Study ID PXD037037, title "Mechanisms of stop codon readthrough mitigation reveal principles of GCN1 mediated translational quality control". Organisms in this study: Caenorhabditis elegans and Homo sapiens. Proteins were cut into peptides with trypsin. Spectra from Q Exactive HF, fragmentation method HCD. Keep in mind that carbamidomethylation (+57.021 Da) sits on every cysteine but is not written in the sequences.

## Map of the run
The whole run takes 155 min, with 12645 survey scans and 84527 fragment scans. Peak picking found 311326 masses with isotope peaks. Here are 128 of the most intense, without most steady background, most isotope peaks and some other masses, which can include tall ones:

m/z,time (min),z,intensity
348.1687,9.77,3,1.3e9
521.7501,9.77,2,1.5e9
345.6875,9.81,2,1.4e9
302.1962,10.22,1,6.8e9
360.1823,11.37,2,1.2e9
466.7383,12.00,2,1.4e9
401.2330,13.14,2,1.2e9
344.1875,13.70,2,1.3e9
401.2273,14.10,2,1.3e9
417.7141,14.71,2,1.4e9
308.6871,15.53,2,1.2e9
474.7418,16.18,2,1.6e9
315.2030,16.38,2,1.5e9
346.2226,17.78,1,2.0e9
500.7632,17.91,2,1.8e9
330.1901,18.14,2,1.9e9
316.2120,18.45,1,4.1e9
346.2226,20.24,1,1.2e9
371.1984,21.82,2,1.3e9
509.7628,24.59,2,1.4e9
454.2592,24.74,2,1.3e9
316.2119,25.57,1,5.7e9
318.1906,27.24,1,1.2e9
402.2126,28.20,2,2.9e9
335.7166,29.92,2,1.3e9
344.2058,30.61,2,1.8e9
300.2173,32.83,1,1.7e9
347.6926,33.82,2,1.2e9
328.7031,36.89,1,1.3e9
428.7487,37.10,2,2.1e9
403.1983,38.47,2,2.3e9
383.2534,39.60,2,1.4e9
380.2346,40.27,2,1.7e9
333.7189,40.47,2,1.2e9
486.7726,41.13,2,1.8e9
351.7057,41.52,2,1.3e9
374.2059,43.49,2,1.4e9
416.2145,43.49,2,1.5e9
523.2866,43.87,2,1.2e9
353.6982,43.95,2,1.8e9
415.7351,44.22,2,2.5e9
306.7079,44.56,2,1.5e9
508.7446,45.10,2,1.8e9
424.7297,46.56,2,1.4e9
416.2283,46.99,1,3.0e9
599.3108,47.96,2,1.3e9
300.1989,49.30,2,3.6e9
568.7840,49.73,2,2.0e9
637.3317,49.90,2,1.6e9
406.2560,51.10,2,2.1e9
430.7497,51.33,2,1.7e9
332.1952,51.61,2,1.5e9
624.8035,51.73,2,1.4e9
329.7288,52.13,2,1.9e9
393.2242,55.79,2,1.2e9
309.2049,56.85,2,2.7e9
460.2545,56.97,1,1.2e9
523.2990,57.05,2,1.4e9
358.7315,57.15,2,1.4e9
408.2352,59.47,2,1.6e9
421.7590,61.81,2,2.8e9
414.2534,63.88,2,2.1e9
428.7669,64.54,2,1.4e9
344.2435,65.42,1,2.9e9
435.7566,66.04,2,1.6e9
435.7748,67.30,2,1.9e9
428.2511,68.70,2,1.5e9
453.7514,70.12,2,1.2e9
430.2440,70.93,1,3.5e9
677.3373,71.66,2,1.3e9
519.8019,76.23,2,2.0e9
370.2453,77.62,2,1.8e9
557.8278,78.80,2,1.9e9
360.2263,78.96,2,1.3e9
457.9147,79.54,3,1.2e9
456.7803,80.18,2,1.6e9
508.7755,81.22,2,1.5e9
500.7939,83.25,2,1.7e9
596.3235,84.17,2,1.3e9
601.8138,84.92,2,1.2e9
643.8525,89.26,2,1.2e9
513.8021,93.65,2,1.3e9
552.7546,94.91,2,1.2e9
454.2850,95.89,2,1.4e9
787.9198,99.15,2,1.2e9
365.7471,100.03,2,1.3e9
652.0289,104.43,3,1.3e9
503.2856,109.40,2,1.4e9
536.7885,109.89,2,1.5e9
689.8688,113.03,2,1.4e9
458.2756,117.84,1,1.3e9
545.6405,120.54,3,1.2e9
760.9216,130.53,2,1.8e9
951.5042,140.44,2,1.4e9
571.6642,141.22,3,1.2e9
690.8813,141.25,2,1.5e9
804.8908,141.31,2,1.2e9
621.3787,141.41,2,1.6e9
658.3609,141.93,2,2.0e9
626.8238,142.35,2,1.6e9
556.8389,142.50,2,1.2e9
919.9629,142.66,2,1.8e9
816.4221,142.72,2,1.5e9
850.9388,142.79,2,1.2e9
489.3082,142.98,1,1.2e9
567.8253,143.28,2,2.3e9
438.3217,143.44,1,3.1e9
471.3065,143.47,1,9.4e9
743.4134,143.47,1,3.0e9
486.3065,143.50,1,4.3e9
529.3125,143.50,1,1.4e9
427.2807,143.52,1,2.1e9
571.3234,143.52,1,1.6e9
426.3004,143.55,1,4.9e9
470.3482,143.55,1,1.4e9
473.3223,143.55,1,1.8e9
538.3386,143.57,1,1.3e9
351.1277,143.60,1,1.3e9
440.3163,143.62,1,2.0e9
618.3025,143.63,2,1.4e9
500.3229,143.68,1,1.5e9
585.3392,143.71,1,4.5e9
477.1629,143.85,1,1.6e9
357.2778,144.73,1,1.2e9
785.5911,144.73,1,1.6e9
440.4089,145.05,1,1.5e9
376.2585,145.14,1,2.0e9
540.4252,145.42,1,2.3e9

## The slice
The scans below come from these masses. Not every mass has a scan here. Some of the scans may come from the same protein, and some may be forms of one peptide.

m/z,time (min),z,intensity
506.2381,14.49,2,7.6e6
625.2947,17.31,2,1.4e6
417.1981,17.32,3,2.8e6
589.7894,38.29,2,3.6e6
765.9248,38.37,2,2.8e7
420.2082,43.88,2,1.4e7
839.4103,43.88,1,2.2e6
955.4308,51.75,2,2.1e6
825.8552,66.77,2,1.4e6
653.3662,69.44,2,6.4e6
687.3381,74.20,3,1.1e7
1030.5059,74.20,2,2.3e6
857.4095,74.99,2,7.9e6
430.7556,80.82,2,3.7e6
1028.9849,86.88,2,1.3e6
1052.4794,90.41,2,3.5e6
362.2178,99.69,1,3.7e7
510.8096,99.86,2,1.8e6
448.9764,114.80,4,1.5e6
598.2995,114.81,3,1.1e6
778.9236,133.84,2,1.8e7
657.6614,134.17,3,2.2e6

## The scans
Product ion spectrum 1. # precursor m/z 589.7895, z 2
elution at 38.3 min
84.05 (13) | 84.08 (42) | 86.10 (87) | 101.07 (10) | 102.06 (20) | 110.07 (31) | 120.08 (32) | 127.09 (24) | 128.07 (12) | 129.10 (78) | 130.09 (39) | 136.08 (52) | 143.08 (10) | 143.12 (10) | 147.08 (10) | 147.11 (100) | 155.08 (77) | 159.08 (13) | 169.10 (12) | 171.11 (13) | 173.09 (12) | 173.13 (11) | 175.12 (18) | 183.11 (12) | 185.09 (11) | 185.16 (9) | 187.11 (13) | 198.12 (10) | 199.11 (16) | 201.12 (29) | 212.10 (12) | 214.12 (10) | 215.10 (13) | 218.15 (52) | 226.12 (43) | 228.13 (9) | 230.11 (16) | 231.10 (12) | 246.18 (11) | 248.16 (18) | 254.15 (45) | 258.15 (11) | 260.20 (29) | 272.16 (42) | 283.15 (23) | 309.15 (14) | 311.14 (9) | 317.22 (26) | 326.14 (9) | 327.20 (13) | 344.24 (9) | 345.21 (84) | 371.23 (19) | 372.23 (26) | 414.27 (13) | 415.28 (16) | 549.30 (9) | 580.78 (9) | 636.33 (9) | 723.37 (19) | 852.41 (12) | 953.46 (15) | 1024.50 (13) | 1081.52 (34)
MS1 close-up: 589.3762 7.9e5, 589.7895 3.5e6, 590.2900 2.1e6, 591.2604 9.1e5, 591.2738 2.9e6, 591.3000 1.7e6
Annotation: y1 147.11; y2 248.16; y3 345.21; y5 549.30; y6 636.33; y7 723.37; y8 852.41; y9 953.46; y10 1024.50; y11 1081.52; b2 155.08; b3 226.12; y1-H2O 129.10; y1-NH3 130.09; y3-H2O 327.20; b4-H2O 309.15; a2 127.09; a3 198.12; precursor-H2O(2+) 580.78; int(GAT-H2O) 212.10; int(GAT) 230.11; imm. E-H2O 84.05; imm. K-NH3 84.08; imm. E 102.06; imm. F 120.08
Candidate: PGATESSGFPTK (90%)

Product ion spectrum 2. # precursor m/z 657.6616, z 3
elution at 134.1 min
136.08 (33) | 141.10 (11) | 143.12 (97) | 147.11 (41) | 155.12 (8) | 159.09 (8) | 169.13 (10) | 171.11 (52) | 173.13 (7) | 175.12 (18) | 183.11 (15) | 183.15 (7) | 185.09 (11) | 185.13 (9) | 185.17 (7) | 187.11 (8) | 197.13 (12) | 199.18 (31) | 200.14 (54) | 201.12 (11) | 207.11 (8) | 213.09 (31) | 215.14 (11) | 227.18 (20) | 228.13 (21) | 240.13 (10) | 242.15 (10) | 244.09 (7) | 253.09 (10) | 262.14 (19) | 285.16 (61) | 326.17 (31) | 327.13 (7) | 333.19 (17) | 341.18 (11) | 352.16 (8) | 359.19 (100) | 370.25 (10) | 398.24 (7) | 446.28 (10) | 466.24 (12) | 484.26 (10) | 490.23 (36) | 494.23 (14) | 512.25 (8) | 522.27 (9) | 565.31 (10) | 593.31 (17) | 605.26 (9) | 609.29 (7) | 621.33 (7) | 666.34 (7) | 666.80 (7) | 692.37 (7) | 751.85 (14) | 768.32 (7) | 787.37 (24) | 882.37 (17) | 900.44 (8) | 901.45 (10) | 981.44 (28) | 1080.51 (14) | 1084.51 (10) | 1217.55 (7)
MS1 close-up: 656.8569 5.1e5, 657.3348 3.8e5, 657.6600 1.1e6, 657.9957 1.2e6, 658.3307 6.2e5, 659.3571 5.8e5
Annotation: y1 147.11; y2 262.14; y3 359.19; y4 490.23; y5 605.26; y6 768.32; y7 882.37; y8 981.44; y9 1080.51; y10 1217.55; y10(2+) 609.29; y11(2+) 666.80; y13(2+) 751.85; y14(2+) 787.37; b2 171.11; b3 285.16; b4 398.24; y3-H2O 341.18; a2 143.12; a4 370.25; int(PD-CO) 185.09; int(IA) 185.13; int(LN-CO) 200.14; int(PD) 213.09; int(LN) 228.13; int(IAG) 242.15; int(DH) 253.09; int(DHV) 352.16; imm. Y 136.08
Candidate: GLNIAGLDHVVNYDMPDK (99%)
Protein: ATP-dependent RNA helicase glh-4 (glh-4, O76743)

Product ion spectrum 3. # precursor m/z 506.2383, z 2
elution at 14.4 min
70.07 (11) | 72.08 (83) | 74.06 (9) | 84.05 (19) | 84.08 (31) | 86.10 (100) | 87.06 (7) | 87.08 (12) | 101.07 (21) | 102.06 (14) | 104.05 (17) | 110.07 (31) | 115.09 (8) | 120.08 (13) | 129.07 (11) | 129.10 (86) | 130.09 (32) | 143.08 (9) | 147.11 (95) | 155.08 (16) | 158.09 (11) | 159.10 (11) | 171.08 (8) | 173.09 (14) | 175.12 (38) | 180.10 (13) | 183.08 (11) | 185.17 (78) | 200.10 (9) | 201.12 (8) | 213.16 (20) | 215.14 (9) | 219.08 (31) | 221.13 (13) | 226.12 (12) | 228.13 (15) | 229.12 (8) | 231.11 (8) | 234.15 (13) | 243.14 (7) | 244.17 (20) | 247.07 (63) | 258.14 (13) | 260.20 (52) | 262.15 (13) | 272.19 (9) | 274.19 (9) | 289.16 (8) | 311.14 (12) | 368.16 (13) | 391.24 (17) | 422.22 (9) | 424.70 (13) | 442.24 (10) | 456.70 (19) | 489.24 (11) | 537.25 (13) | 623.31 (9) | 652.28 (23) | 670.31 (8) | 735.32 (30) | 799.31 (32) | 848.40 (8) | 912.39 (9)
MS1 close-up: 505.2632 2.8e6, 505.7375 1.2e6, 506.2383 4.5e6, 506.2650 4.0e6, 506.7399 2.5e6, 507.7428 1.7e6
Annotation: y1 147.11; y2 234.15; y4 422.22; y5 537.25; y6 652.28; y7 799.31; y8 912.39; y8(2+) 456.70; b2 213.16; y1-H2O 129.10; y1-NH3 130.09; y7-CH4SO 735.32; y8-CH4SO 848.40; y8-CH4SO(2+) 424.70; a2 185.17; imm. V 72.08; imm. T 74.06; imm. K-NH3 84.08; imm. L/I 86.10; imm. M 104.05
Candidate: VLM[Oxidation]DDSTSK (99%)
Protein: Large ribosomal subunit protein bL35m (mrpl-35, Q21454)

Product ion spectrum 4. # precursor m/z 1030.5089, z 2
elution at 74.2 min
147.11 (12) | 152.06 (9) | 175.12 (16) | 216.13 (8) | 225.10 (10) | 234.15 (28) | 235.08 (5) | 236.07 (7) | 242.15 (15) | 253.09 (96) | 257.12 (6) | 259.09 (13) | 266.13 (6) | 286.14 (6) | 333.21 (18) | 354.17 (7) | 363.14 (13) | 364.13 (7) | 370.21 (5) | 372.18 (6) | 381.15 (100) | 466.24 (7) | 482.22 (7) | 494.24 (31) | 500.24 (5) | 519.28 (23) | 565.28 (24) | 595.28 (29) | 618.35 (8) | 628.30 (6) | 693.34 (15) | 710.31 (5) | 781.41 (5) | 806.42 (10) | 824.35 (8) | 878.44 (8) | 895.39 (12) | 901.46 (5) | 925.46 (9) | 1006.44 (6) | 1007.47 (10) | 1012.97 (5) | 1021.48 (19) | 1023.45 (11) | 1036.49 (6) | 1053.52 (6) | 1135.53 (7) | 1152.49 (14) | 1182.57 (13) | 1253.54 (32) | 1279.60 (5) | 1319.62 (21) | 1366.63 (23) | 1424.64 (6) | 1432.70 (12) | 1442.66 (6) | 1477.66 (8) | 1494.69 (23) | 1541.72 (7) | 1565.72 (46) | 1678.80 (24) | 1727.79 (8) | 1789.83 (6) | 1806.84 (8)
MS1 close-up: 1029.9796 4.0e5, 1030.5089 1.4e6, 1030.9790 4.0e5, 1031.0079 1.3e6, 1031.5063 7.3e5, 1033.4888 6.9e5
Annotation: y1 147.11; y2 234.15; y3 333.21; y5 519.28; y6 618.35; y7 781.41; y9 925.46; y10 1053.52; y11 1182.57; y12 1319.62; y13 1432.70; y16(2+) 901.46; b2 259.09; b3 372.18; b4 500.24; b5 628.30; b7 878.44; b8 1007.47; b9 1135.53; b11 1279.60; b12 1442.66; b13 1541.72; b15 1727.79; y2-H2O 216.13; y10-NH3 1036.49; b3-H2O 354.17; b4-H2O 482.22; b12-H2O 1424.64; precursor-H2O(2+) 1021.48; int(VGE) 286.14; int(LQQ) 370.21
Candidate: EELQQLHEQGSYVGEVSK (90%)
Protein: 26S proteasome regulatory subunit 8 (rpt-6, Q9XTT9)
Probably co-isolated: DHQIAQLTEQANDYQER/2 at m/z 1029.98, with y1 175.12; b2 253.09; b3 381.15; b4 494.24; b5 565.28; y4 595.28; b6 693.34; y5 710.31; b7 806.42; y6 824.35; y7 895.39; y8 1023.45; y9 1152.49; y10 1253.54; y11 1366.63; y12 1494.69; y13 1565.72; y14 1678.80

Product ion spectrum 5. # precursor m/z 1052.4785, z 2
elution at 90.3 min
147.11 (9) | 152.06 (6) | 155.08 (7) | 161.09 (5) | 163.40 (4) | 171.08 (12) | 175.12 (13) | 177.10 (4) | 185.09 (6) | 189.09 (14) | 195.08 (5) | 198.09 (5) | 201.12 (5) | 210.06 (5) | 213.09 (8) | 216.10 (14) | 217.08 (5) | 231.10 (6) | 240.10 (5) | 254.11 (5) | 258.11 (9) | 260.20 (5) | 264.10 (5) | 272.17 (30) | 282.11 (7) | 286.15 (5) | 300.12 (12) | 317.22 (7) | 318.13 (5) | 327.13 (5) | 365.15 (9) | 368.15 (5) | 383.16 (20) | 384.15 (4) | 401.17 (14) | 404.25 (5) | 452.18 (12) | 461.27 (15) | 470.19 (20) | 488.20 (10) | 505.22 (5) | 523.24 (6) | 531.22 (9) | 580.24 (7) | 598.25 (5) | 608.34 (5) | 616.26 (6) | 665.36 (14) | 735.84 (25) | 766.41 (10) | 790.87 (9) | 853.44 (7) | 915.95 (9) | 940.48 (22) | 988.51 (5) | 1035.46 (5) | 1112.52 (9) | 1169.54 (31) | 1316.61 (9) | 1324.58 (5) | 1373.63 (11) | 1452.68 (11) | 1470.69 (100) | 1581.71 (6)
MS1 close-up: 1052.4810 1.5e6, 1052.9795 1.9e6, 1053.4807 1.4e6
Annotation: y1 147.11; y2 260.20; y3 317.22; y4 404.25; y5 461.27; y6 608.34; y7 665.36; y8 766.41; y9 853.44; y10 940.48; y12 1112.52; y13 1169.54; y14 1316.61; y15 1373.63; y16 1470.69; y16(2+) 735.84; b2 231.10; b3 318.13; y16-H2O 1452.68; y17-NH3 1581.71; y17-H2O(2+) 790.87; b2-H2O 213.09; b3-H2O 300.12; b4-H2O 401.17; b5-H2O 488.20; b6-H2O 616.26; int(PG) 155.08; int(TS-CO) 161.09; int(TS-H2O) 171.08; int(TS) 189.09; int(SQ-H2O) 198.09; int(SQ) 216.10; int(PGFGGD) 531.22
Candidate: ETSTSQPGFGGDSSTGFGSGLK (99%)
Protein: ATP-dependent RNA helicase glh-4 (glh-4, O76743)

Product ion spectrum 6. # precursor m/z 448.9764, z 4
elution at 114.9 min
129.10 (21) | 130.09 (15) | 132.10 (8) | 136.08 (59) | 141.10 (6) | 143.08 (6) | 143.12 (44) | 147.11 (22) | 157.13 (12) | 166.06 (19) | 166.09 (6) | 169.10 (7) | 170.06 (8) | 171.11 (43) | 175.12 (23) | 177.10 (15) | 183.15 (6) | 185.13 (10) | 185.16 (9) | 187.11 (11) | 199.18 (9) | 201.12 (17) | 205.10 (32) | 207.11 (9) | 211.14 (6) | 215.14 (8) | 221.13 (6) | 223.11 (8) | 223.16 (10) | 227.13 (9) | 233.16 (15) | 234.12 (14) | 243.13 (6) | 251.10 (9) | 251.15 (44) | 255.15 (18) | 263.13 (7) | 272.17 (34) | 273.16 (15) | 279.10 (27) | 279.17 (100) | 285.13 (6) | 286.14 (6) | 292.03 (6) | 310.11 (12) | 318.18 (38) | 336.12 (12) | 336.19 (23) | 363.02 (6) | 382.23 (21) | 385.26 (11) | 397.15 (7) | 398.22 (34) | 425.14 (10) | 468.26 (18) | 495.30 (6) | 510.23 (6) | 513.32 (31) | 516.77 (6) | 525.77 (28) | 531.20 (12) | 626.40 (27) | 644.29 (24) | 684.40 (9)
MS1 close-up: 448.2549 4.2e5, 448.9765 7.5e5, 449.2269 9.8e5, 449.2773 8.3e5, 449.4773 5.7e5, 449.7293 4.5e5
Annotation: y1 175.12; y2 272.17; y3 385.26; y4 513.32; y5 626.40; y6(2+) 382.23; y8(2+) 468.26; y9(2+) 525.77; b2 251.15; b3 398.22; b5 644.29; y2-NH3 255.15; y4-H2O 495.30; y9-H2O(2+) 516.77; a2 223.16; int(GDH) 310.11; int(DGDH) 425.14; int(HFMD) 531.20
Candidate: IHFMDVDGDHLQIPR (99%)
Protein: Palmitoyl-protein thioesterase 1 (ppt-1, Q20390)

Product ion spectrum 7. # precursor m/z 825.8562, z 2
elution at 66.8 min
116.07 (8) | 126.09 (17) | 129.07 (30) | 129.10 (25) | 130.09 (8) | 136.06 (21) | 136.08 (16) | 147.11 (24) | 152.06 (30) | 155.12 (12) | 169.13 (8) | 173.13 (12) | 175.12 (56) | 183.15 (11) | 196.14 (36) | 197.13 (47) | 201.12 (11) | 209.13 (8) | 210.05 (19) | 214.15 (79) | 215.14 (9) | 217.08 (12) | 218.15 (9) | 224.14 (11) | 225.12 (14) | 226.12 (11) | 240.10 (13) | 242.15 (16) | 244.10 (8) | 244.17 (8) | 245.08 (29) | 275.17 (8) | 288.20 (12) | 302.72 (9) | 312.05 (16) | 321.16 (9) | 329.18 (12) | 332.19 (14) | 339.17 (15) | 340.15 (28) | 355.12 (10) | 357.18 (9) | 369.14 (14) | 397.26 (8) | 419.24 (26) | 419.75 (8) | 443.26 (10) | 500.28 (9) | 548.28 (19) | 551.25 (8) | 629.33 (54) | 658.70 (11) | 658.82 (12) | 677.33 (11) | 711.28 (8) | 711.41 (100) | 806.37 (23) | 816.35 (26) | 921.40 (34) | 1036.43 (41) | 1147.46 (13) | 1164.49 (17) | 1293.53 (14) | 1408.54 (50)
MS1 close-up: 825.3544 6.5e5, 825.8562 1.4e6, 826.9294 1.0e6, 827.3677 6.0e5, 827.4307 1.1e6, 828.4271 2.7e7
Annotation: y1 175.12; y2 288.20; y3 419.24; y4 548.28; y5 677.33; y6 806.37; y7 921.40; y8 1036.43; y9 1164.49; y10 1293.53; y11 1408.54; b2 242.15; y9-NH3 1147.46; b2-H2O 224.14; b2-NH3 225.12; b3-H2O 339.17; b3-NH3 340.15; a2 214.15; a3 329.18; precursor-H2O(2+) 816.35; int(DE-CO) 217.08; int(QD) 244.10; int(DE) 245.08
Candidate: QIDEQDDEEEMIR via the M+1 peak (99%)
Protein: Phospholipid/glycerol acyltransferase domain-containing protein (acl-5, Q21812)

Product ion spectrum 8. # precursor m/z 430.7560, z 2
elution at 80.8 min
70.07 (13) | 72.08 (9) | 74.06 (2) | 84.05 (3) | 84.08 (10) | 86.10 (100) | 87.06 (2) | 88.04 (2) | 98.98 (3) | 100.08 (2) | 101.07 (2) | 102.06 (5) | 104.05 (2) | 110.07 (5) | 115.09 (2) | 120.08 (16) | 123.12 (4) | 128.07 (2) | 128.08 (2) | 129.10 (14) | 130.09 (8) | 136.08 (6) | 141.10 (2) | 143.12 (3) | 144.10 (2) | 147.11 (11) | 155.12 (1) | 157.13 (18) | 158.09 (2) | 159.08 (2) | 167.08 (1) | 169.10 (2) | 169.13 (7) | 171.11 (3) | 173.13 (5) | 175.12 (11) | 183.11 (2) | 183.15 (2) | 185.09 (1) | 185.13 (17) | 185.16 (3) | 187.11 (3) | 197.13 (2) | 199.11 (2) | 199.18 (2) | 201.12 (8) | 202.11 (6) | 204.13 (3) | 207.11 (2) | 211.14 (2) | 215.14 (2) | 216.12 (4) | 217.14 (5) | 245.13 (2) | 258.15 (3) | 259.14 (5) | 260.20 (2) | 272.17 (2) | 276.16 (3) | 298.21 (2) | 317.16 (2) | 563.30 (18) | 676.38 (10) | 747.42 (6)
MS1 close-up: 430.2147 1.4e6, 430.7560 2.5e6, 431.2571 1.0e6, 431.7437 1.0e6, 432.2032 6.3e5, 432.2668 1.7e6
Annotation: y1 175.12; y5 563.30; y6 676.38; y7 747.42; b2 185.13; b3 298.21; y1-NH3 158.09; y2-NH3 259.14; a2 157.13; int(VT-CO) 173.13; int(VT-H2O) 183.11; int(VT) 201.12; int(IM-CO) 217.14; int(IM) 245.13; int(GVT) 258.15; imm. V 72.08; imm. T 74.06; imm. L/I 86.10; imm. M 104.05
Candidate: LAIMGVTR (85%); or IAIMREK (10%)
Protein: Enoyl reductase (ER) domain-containing protein (CELE_ZK829.7, Q23624)

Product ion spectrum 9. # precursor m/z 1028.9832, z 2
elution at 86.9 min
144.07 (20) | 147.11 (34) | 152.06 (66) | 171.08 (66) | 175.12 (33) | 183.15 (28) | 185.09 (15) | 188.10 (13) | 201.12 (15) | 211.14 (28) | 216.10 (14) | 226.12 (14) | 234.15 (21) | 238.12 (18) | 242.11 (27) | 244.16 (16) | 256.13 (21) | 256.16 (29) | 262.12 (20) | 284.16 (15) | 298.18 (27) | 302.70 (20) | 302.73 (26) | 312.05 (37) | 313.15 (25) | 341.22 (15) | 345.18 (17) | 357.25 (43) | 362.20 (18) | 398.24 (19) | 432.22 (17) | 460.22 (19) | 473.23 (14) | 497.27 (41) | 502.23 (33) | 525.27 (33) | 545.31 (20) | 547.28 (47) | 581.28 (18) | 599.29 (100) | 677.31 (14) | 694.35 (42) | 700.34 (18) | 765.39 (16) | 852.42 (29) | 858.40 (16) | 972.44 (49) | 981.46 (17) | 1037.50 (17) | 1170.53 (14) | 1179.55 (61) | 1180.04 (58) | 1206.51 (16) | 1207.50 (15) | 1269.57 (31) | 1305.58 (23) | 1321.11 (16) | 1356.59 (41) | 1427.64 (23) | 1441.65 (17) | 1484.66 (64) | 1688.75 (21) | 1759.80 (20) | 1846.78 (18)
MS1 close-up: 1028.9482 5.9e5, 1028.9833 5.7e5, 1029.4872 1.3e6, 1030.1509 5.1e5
Annotation: y1 147.11; y2 234.15; y3 362.20; y5 547.28; y6 694.35; y7 765.39; y8 852.42; y9 981.46; y12 1269.57; y13 1356.59; y14 1427.64; y15 1484.66; y17 1688.75; y18 1759.80; y20(2+) 972.44; b2 211.14; b3 298.18; y3-NH3 345.18; y4-NH3 473.23; a2 183.15; int(SAG) 216.10; int(GFG) 262.12; int(PSAG) 313.15; int(PSAGF) 460.22
Candidate: LPSAGFGASSSNESAFGQQSK (99%)
Protein: ATP-dependent RNA helicase glh-4 (glh-4, O76743)

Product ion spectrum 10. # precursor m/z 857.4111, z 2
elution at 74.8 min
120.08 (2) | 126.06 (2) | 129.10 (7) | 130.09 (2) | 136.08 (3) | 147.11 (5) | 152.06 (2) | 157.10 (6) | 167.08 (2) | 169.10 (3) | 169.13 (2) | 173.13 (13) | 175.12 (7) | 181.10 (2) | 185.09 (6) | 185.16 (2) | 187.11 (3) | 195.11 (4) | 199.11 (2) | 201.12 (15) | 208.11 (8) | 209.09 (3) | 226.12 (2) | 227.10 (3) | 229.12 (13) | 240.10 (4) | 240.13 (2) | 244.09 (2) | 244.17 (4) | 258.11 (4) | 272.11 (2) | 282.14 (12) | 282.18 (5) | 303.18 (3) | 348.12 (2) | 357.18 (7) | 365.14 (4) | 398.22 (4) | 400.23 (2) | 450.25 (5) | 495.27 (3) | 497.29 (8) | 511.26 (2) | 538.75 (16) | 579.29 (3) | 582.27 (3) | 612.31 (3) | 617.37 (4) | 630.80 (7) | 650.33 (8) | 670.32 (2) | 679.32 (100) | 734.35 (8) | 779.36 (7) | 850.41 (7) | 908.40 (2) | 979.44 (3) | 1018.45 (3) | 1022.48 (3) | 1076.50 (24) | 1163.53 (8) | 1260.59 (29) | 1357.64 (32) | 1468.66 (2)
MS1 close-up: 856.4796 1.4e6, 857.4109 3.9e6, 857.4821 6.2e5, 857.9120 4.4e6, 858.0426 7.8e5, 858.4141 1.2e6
Annotation: y1 175.12; y2 303.18; y3 450.25; y4 579.29; y5 650.33; y7 850.41; y8 979.44; y9 1076.50; y9(2+) 538.75; y10 1163.53; y10(2+) 582.27; y11 1260.59; y11(2+) 630.80; y12 1357.64; y12(2+) 679.32; b2 229.12; b3 357.18; y12-H2O(2+) 670.32; y13-NH3 1468.66; y13-H2O(2+) 734.35; a2 201.12; int(PS-CO) 157.10; int(PS-H2O) 167.08; int(PS) 185.09; int(PP) 195.11; int(PE-CO) 199.11; int(PE-H2O) 209.09; int(QP) 226.12; int(PE) 227.10; int(EQ-H2O) 240.10; int(EQ) 258.11; int(PPS) 282.14; imm. F 120.08
Candidate: VEQPPSPEAEAEFQR (99%)
Protein: S5 DRBM domain-containing protein (sel-1, G5EFG0)

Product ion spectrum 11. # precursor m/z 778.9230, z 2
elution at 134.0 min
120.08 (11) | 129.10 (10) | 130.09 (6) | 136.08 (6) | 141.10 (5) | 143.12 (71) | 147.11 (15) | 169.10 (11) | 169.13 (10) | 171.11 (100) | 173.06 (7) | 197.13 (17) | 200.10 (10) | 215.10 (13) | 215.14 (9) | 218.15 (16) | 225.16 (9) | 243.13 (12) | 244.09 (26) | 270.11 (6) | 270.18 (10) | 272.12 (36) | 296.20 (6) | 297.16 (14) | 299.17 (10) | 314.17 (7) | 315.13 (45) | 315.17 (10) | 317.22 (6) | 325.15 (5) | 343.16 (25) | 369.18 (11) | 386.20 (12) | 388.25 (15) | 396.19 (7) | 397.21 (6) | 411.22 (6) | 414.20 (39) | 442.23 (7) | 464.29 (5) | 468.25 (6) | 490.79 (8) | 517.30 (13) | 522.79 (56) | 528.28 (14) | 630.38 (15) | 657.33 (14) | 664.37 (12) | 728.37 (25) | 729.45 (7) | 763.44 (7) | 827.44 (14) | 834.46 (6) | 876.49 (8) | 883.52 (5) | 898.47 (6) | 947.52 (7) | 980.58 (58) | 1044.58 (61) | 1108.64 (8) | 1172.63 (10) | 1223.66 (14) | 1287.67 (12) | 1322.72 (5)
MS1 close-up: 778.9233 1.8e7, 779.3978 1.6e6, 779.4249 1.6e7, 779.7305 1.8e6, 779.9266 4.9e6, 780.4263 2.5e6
Annotation: none
Candidate: no confident match

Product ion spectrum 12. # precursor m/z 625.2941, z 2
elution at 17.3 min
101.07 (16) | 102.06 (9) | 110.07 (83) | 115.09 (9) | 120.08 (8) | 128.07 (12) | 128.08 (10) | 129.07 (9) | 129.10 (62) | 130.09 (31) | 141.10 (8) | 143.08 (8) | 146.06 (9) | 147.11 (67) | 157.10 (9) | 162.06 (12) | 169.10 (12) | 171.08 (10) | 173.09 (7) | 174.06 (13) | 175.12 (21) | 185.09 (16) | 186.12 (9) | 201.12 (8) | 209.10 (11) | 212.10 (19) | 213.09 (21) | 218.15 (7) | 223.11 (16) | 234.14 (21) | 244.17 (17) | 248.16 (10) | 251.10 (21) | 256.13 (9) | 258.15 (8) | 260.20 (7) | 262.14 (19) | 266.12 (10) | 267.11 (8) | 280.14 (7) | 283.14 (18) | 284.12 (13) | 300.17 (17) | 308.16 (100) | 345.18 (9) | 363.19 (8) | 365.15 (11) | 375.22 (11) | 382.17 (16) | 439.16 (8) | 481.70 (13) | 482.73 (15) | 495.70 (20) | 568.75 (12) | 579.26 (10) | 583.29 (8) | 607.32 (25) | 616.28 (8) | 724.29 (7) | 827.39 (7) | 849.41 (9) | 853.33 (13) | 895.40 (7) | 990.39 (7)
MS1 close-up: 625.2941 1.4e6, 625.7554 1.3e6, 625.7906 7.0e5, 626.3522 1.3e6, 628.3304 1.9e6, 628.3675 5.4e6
Annotation: y1 147.11; y2 260.20; y7 827.39; y8(2+) 482.73; y10(2+) 568.75; b7 724.29; b8 853.33; b9 990.39; b9(2+) 495.70; y1-H2O 129.10; y1-NH3 130.09; a3 258.15; int(DHDA) 439.16; imm. E 102.06; imm. H 110.07
Candidate: IGDHDADEHIK (99%)
Protein: Phospholipid/glycerol acyltransferase domain-containing protein (acl-5, Q21812)

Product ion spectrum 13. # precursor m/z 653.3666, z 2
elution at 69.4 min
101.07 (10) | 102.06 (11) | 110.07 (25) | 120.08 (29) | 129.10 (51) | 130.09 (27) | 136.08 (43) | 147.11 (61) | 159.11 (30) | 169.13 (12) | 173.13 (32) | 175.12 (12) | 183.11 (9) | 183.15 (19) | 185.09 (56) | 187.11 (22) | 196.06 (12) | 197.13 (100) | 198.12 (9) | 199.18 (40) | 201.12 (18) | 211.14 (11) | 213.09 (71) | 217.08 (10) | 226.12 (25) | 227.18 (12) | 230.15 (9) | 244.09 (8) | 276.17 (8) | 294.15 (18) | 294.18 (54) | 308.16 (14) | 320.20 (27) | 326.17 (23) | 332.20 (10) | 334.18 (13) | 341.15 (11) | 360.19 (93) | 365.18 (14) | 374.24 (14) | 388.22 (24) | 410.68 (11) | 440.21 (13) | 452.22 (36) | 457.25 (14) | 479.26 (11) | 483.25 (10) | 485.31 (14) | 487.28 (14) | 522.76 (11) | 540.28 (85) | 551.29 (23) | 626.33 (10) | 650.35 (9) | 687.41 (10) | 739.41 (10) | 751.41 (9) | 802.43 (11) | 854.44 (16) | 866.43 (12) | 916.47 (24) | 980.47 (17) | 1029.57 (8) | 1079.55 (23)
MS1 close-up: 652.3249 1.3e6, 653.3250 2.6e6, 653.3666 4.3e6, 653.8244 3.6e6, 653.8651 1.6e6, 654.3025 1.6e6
Annotation: y1 147.11; y3 374.24; y5 626.33; y6 739.41; y7 854.44; y9 1079.55; y9(2+) 540.28; b2 227.18; y1-H2O 129.10; y1-NH3 130.09; a2 199.18; int(PQD) 341.15; imm. Q 101.07; imm. H 110.07
Candidate: ILPQDLHDNLK (99%)
Protein: ATP-dependent RNA helicase glh-4 (glh-4, O76743)
Probably co-isolated: DPLNDTVVSAM[Oxidation]K/2 at m/z 653.32, with b2 213.09; y2 294.15; b3 326.17; y3 365.18; b4 440.21; y4 452.22; y5 551.29; y6 650.35; y7 751.41; y8 866.43; y9 980.47

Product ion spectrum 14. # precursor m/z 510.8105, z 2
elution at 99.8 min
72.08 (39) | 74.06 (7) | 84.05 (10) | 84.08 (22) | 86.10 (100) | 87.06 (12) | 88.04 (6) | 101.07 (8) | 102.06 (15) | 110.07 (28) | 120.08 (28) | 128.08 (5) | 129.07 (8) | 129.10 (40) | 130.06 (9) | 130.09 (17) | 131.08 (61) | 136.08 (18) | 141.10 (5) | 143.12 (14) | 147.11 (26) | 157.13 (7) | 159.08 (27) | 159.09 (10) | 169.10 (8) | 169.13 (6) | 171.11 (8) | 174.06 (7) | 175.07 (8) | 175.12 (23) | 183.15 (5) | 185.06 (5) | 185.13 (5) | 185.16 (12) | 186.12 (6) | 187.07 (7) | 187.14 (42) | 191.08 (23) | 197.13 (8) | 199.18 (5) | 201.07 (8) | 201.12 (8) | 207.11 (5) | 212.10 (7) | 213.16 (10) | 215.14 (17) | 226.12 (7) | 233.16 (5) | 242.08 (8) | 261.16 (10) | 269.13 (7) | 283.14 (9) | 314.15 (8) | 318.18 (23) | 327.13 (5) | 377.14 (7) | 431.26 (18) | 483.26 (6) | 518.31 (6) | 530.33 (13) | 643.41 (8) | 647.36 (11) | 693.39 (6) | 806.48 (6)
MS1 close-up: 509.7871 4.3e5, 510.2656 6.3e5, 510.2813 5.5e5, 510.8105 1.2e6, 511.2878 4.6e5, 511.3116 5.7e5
Annotation: y1 147.11; y6 693.39; y7 806.48; b2 215.14; y1-H2O 129.10; y1-NH3 130.09; b2-H2O 197.13; a1 74.06; a2 187.14; imm. V 72.08; imm. K-NH3 84.08; imm. L/I 86.10; imm. N 87.06; imm. F 120.08
Candidate: TLIFVNSVK (90%)
Protein: ATP-dependent RNA helicase glh-4 (glh-4, O76743)

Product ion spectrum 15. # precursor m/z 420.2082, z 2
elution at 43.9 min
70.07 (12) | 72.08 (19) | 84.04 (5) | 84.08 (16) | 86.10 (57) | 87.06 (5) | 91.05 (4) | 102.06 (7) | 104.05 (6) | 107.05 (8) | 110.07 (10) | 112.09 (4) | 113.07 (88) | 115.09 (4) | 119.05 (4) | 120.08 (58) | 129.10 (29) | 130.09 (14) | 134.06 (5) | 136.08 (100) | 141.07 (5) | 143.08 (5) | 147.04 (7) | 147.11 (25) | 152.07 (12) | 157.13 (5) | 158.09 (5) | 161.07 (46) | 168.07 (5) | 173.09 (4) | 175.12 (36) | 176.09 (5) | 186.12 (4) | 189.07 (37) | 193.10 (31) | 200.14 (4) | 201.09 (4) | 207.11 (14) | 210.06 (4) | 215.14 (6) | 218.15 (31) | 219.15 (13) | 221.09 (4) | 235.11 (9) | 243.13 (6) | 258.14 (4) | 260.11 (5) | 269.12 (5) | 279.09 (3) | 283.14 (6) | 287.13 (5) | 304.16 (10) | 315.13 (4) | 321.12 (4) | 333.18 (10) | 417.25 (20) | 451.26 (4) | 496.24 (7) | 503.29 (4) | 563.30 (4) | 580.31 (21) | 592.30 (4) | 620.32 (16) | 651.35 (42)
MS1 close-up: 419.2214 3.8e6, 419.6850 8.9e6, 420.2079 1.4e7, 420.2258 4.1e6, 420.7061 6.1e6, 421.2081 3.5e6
Annotation: y1 175.12; y2 304.16; y3 417.25; y4 580.31; y5 651.35; b2 189.07; b3 260.11; y1-NH3 158.09; y2-NH3 287.13; a2 161.07; int(AY-CO) 207.11; int(IE-CO) 215.14; int(AY) 235.11; int(IE) 243.13; imm. E-H2O 84.04; imm. L/I 86.10; imm. E 102.06; imm. M 104.05; imm. R-NH3 112.09; imm. Y 136.08
Candidate: GMAYIER (85%)
Protein: S5 DRBM domain-containing protein (sel-1, G5EFG0) (or a close relative)

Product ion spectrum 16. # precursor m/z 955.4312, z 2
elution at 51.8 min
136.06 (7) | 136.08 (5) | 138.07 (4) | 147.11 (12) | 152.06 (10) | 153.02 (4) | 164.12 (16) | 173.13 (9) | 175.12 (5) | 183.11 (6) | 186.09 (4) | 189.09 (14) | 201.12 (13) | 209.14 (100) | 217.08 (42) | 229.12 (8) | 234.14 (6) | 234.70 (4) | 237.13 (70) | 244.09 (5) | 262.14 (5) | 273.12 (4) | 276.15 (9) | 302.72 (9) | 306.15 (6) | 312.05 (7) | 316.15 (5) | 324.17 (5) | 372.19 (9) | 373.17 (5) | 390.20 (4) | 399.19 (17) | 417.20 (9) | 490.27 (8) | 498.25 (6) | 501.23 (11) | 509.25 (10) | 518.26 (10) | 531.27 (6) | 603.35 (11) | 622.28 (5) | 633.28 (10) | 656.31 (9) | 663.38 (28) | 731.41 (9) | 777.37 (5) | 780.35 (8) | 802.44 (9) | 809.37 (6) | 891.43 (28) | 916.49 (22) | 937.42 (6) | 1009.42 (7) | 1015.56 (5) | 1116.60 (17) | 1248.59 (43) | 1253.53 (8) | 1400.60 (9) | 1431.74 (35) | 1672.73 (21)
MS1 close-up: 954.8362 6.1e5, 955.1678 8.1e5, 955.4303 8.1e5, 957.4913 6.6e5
Annotation: y1 147.11; y2 262.14; y3 390.20; y4 518.26; y5 633.28; y6 780.35; y11 1253.53; y12 1400.60; y16 1672.73; b2 237.13; b3 324.17; b6 509.25; b7 656.31; y3-H2O 372.19; y3-NH3 373.17; y4-NH3 501.23; b3-H2O 306.15; a2 209.14; int(GGA) 186.09; int(SAN) 273.12
Candidate: HVSGGAFSSANNFDQQDK via the M+1 peak (99%)
Protein: ATP-dependent RNA helicase glh-4 (glh-4, O76743)

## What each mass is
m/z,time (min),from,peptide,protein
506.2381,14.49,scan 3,VLM[Oxidation]DDSTSK,mrpl-35
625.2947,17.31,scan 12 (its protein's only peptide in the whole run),IGDHDADEHIK,acl-5 (rests on one peptide)
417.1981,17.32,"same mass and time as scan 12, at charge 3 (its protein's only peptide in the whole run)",IGDHDADEHIK,acl-5 (rests on one peptide)
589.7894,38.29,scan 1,PGATESSGFPTK,-
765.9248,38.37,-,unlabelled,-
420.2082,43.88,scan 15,GMAYIER,sel-1 (or a close relative)
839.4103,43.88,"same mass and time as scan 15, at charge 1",GMAYIER,sel-1 (or a close relative)
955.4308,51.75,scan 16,HVSGGAFSSANNFDQQDK via the M+1 peak,glh-4
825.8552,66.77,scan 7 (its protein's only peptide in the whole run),QIDEQDDEEEMIR via the M+1 peak,acl-5 (rests on one peptide)
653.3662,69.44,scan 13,ILPQDLHDNLK,glh-4
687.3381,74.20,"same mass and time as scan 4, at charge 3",EELQQLHEQGSYVGEVSK,rpt-6
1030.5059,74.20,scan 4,EELQQLHEQGSYVGEVSK,rpt-6
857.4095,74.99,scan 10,VEQPPSPEAEAEFQR,sel-1
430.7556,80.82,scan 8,LAIMGVTR,Enoyl reductase (ER) domain-containing protein (Q23624)
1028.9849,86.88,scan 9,LPSAGFGASSSNESAFGQQSK,glh-4
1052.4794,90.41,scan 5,ETSTSQPGFGGDSSTGFGSGLK,glh-4
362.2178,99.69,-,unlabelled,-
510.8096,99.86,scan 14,TLIFVNSVK,glh-4
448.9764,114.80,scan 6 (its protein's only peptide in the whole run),IHFMDVDGDHLQIPR,ppt-1 (rests on one peptide)
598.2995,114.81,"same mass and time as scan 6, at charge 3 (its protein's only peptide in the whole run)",IHFMDVDGDHLQIPR,ppt-1 (rests on one peptide)
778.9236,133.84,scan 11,unlabelled,-
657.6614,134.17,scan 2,GLNIAGLDHVVNYDMPDK,glh-4

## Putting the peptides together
- Scans 2, 5, 9, 13, 14 and 16: 6 peptides of ATP-dependent RNA helicase glh-4 (glh-4, O76743). These scans cover residues 149-166, 252-273, 300-320, 742-752, 1005-1013 and 1065-1082 of its 1156 residues.
- Scans 7 and 12: 2 peptides of Phospholipid/glycerol acyltransferase domain-containing protein (acl-5, Q21812). These scans cover residues 477-489 and 500-510 of its 512 residues.
- Scans 10 and 15: 2 peptides of S5 DRBM domain-containing protein (sel-1, G5EFG0). These scans cover residues 85-106 of its 685 residues. 1 of the peptides could also come from a close relative.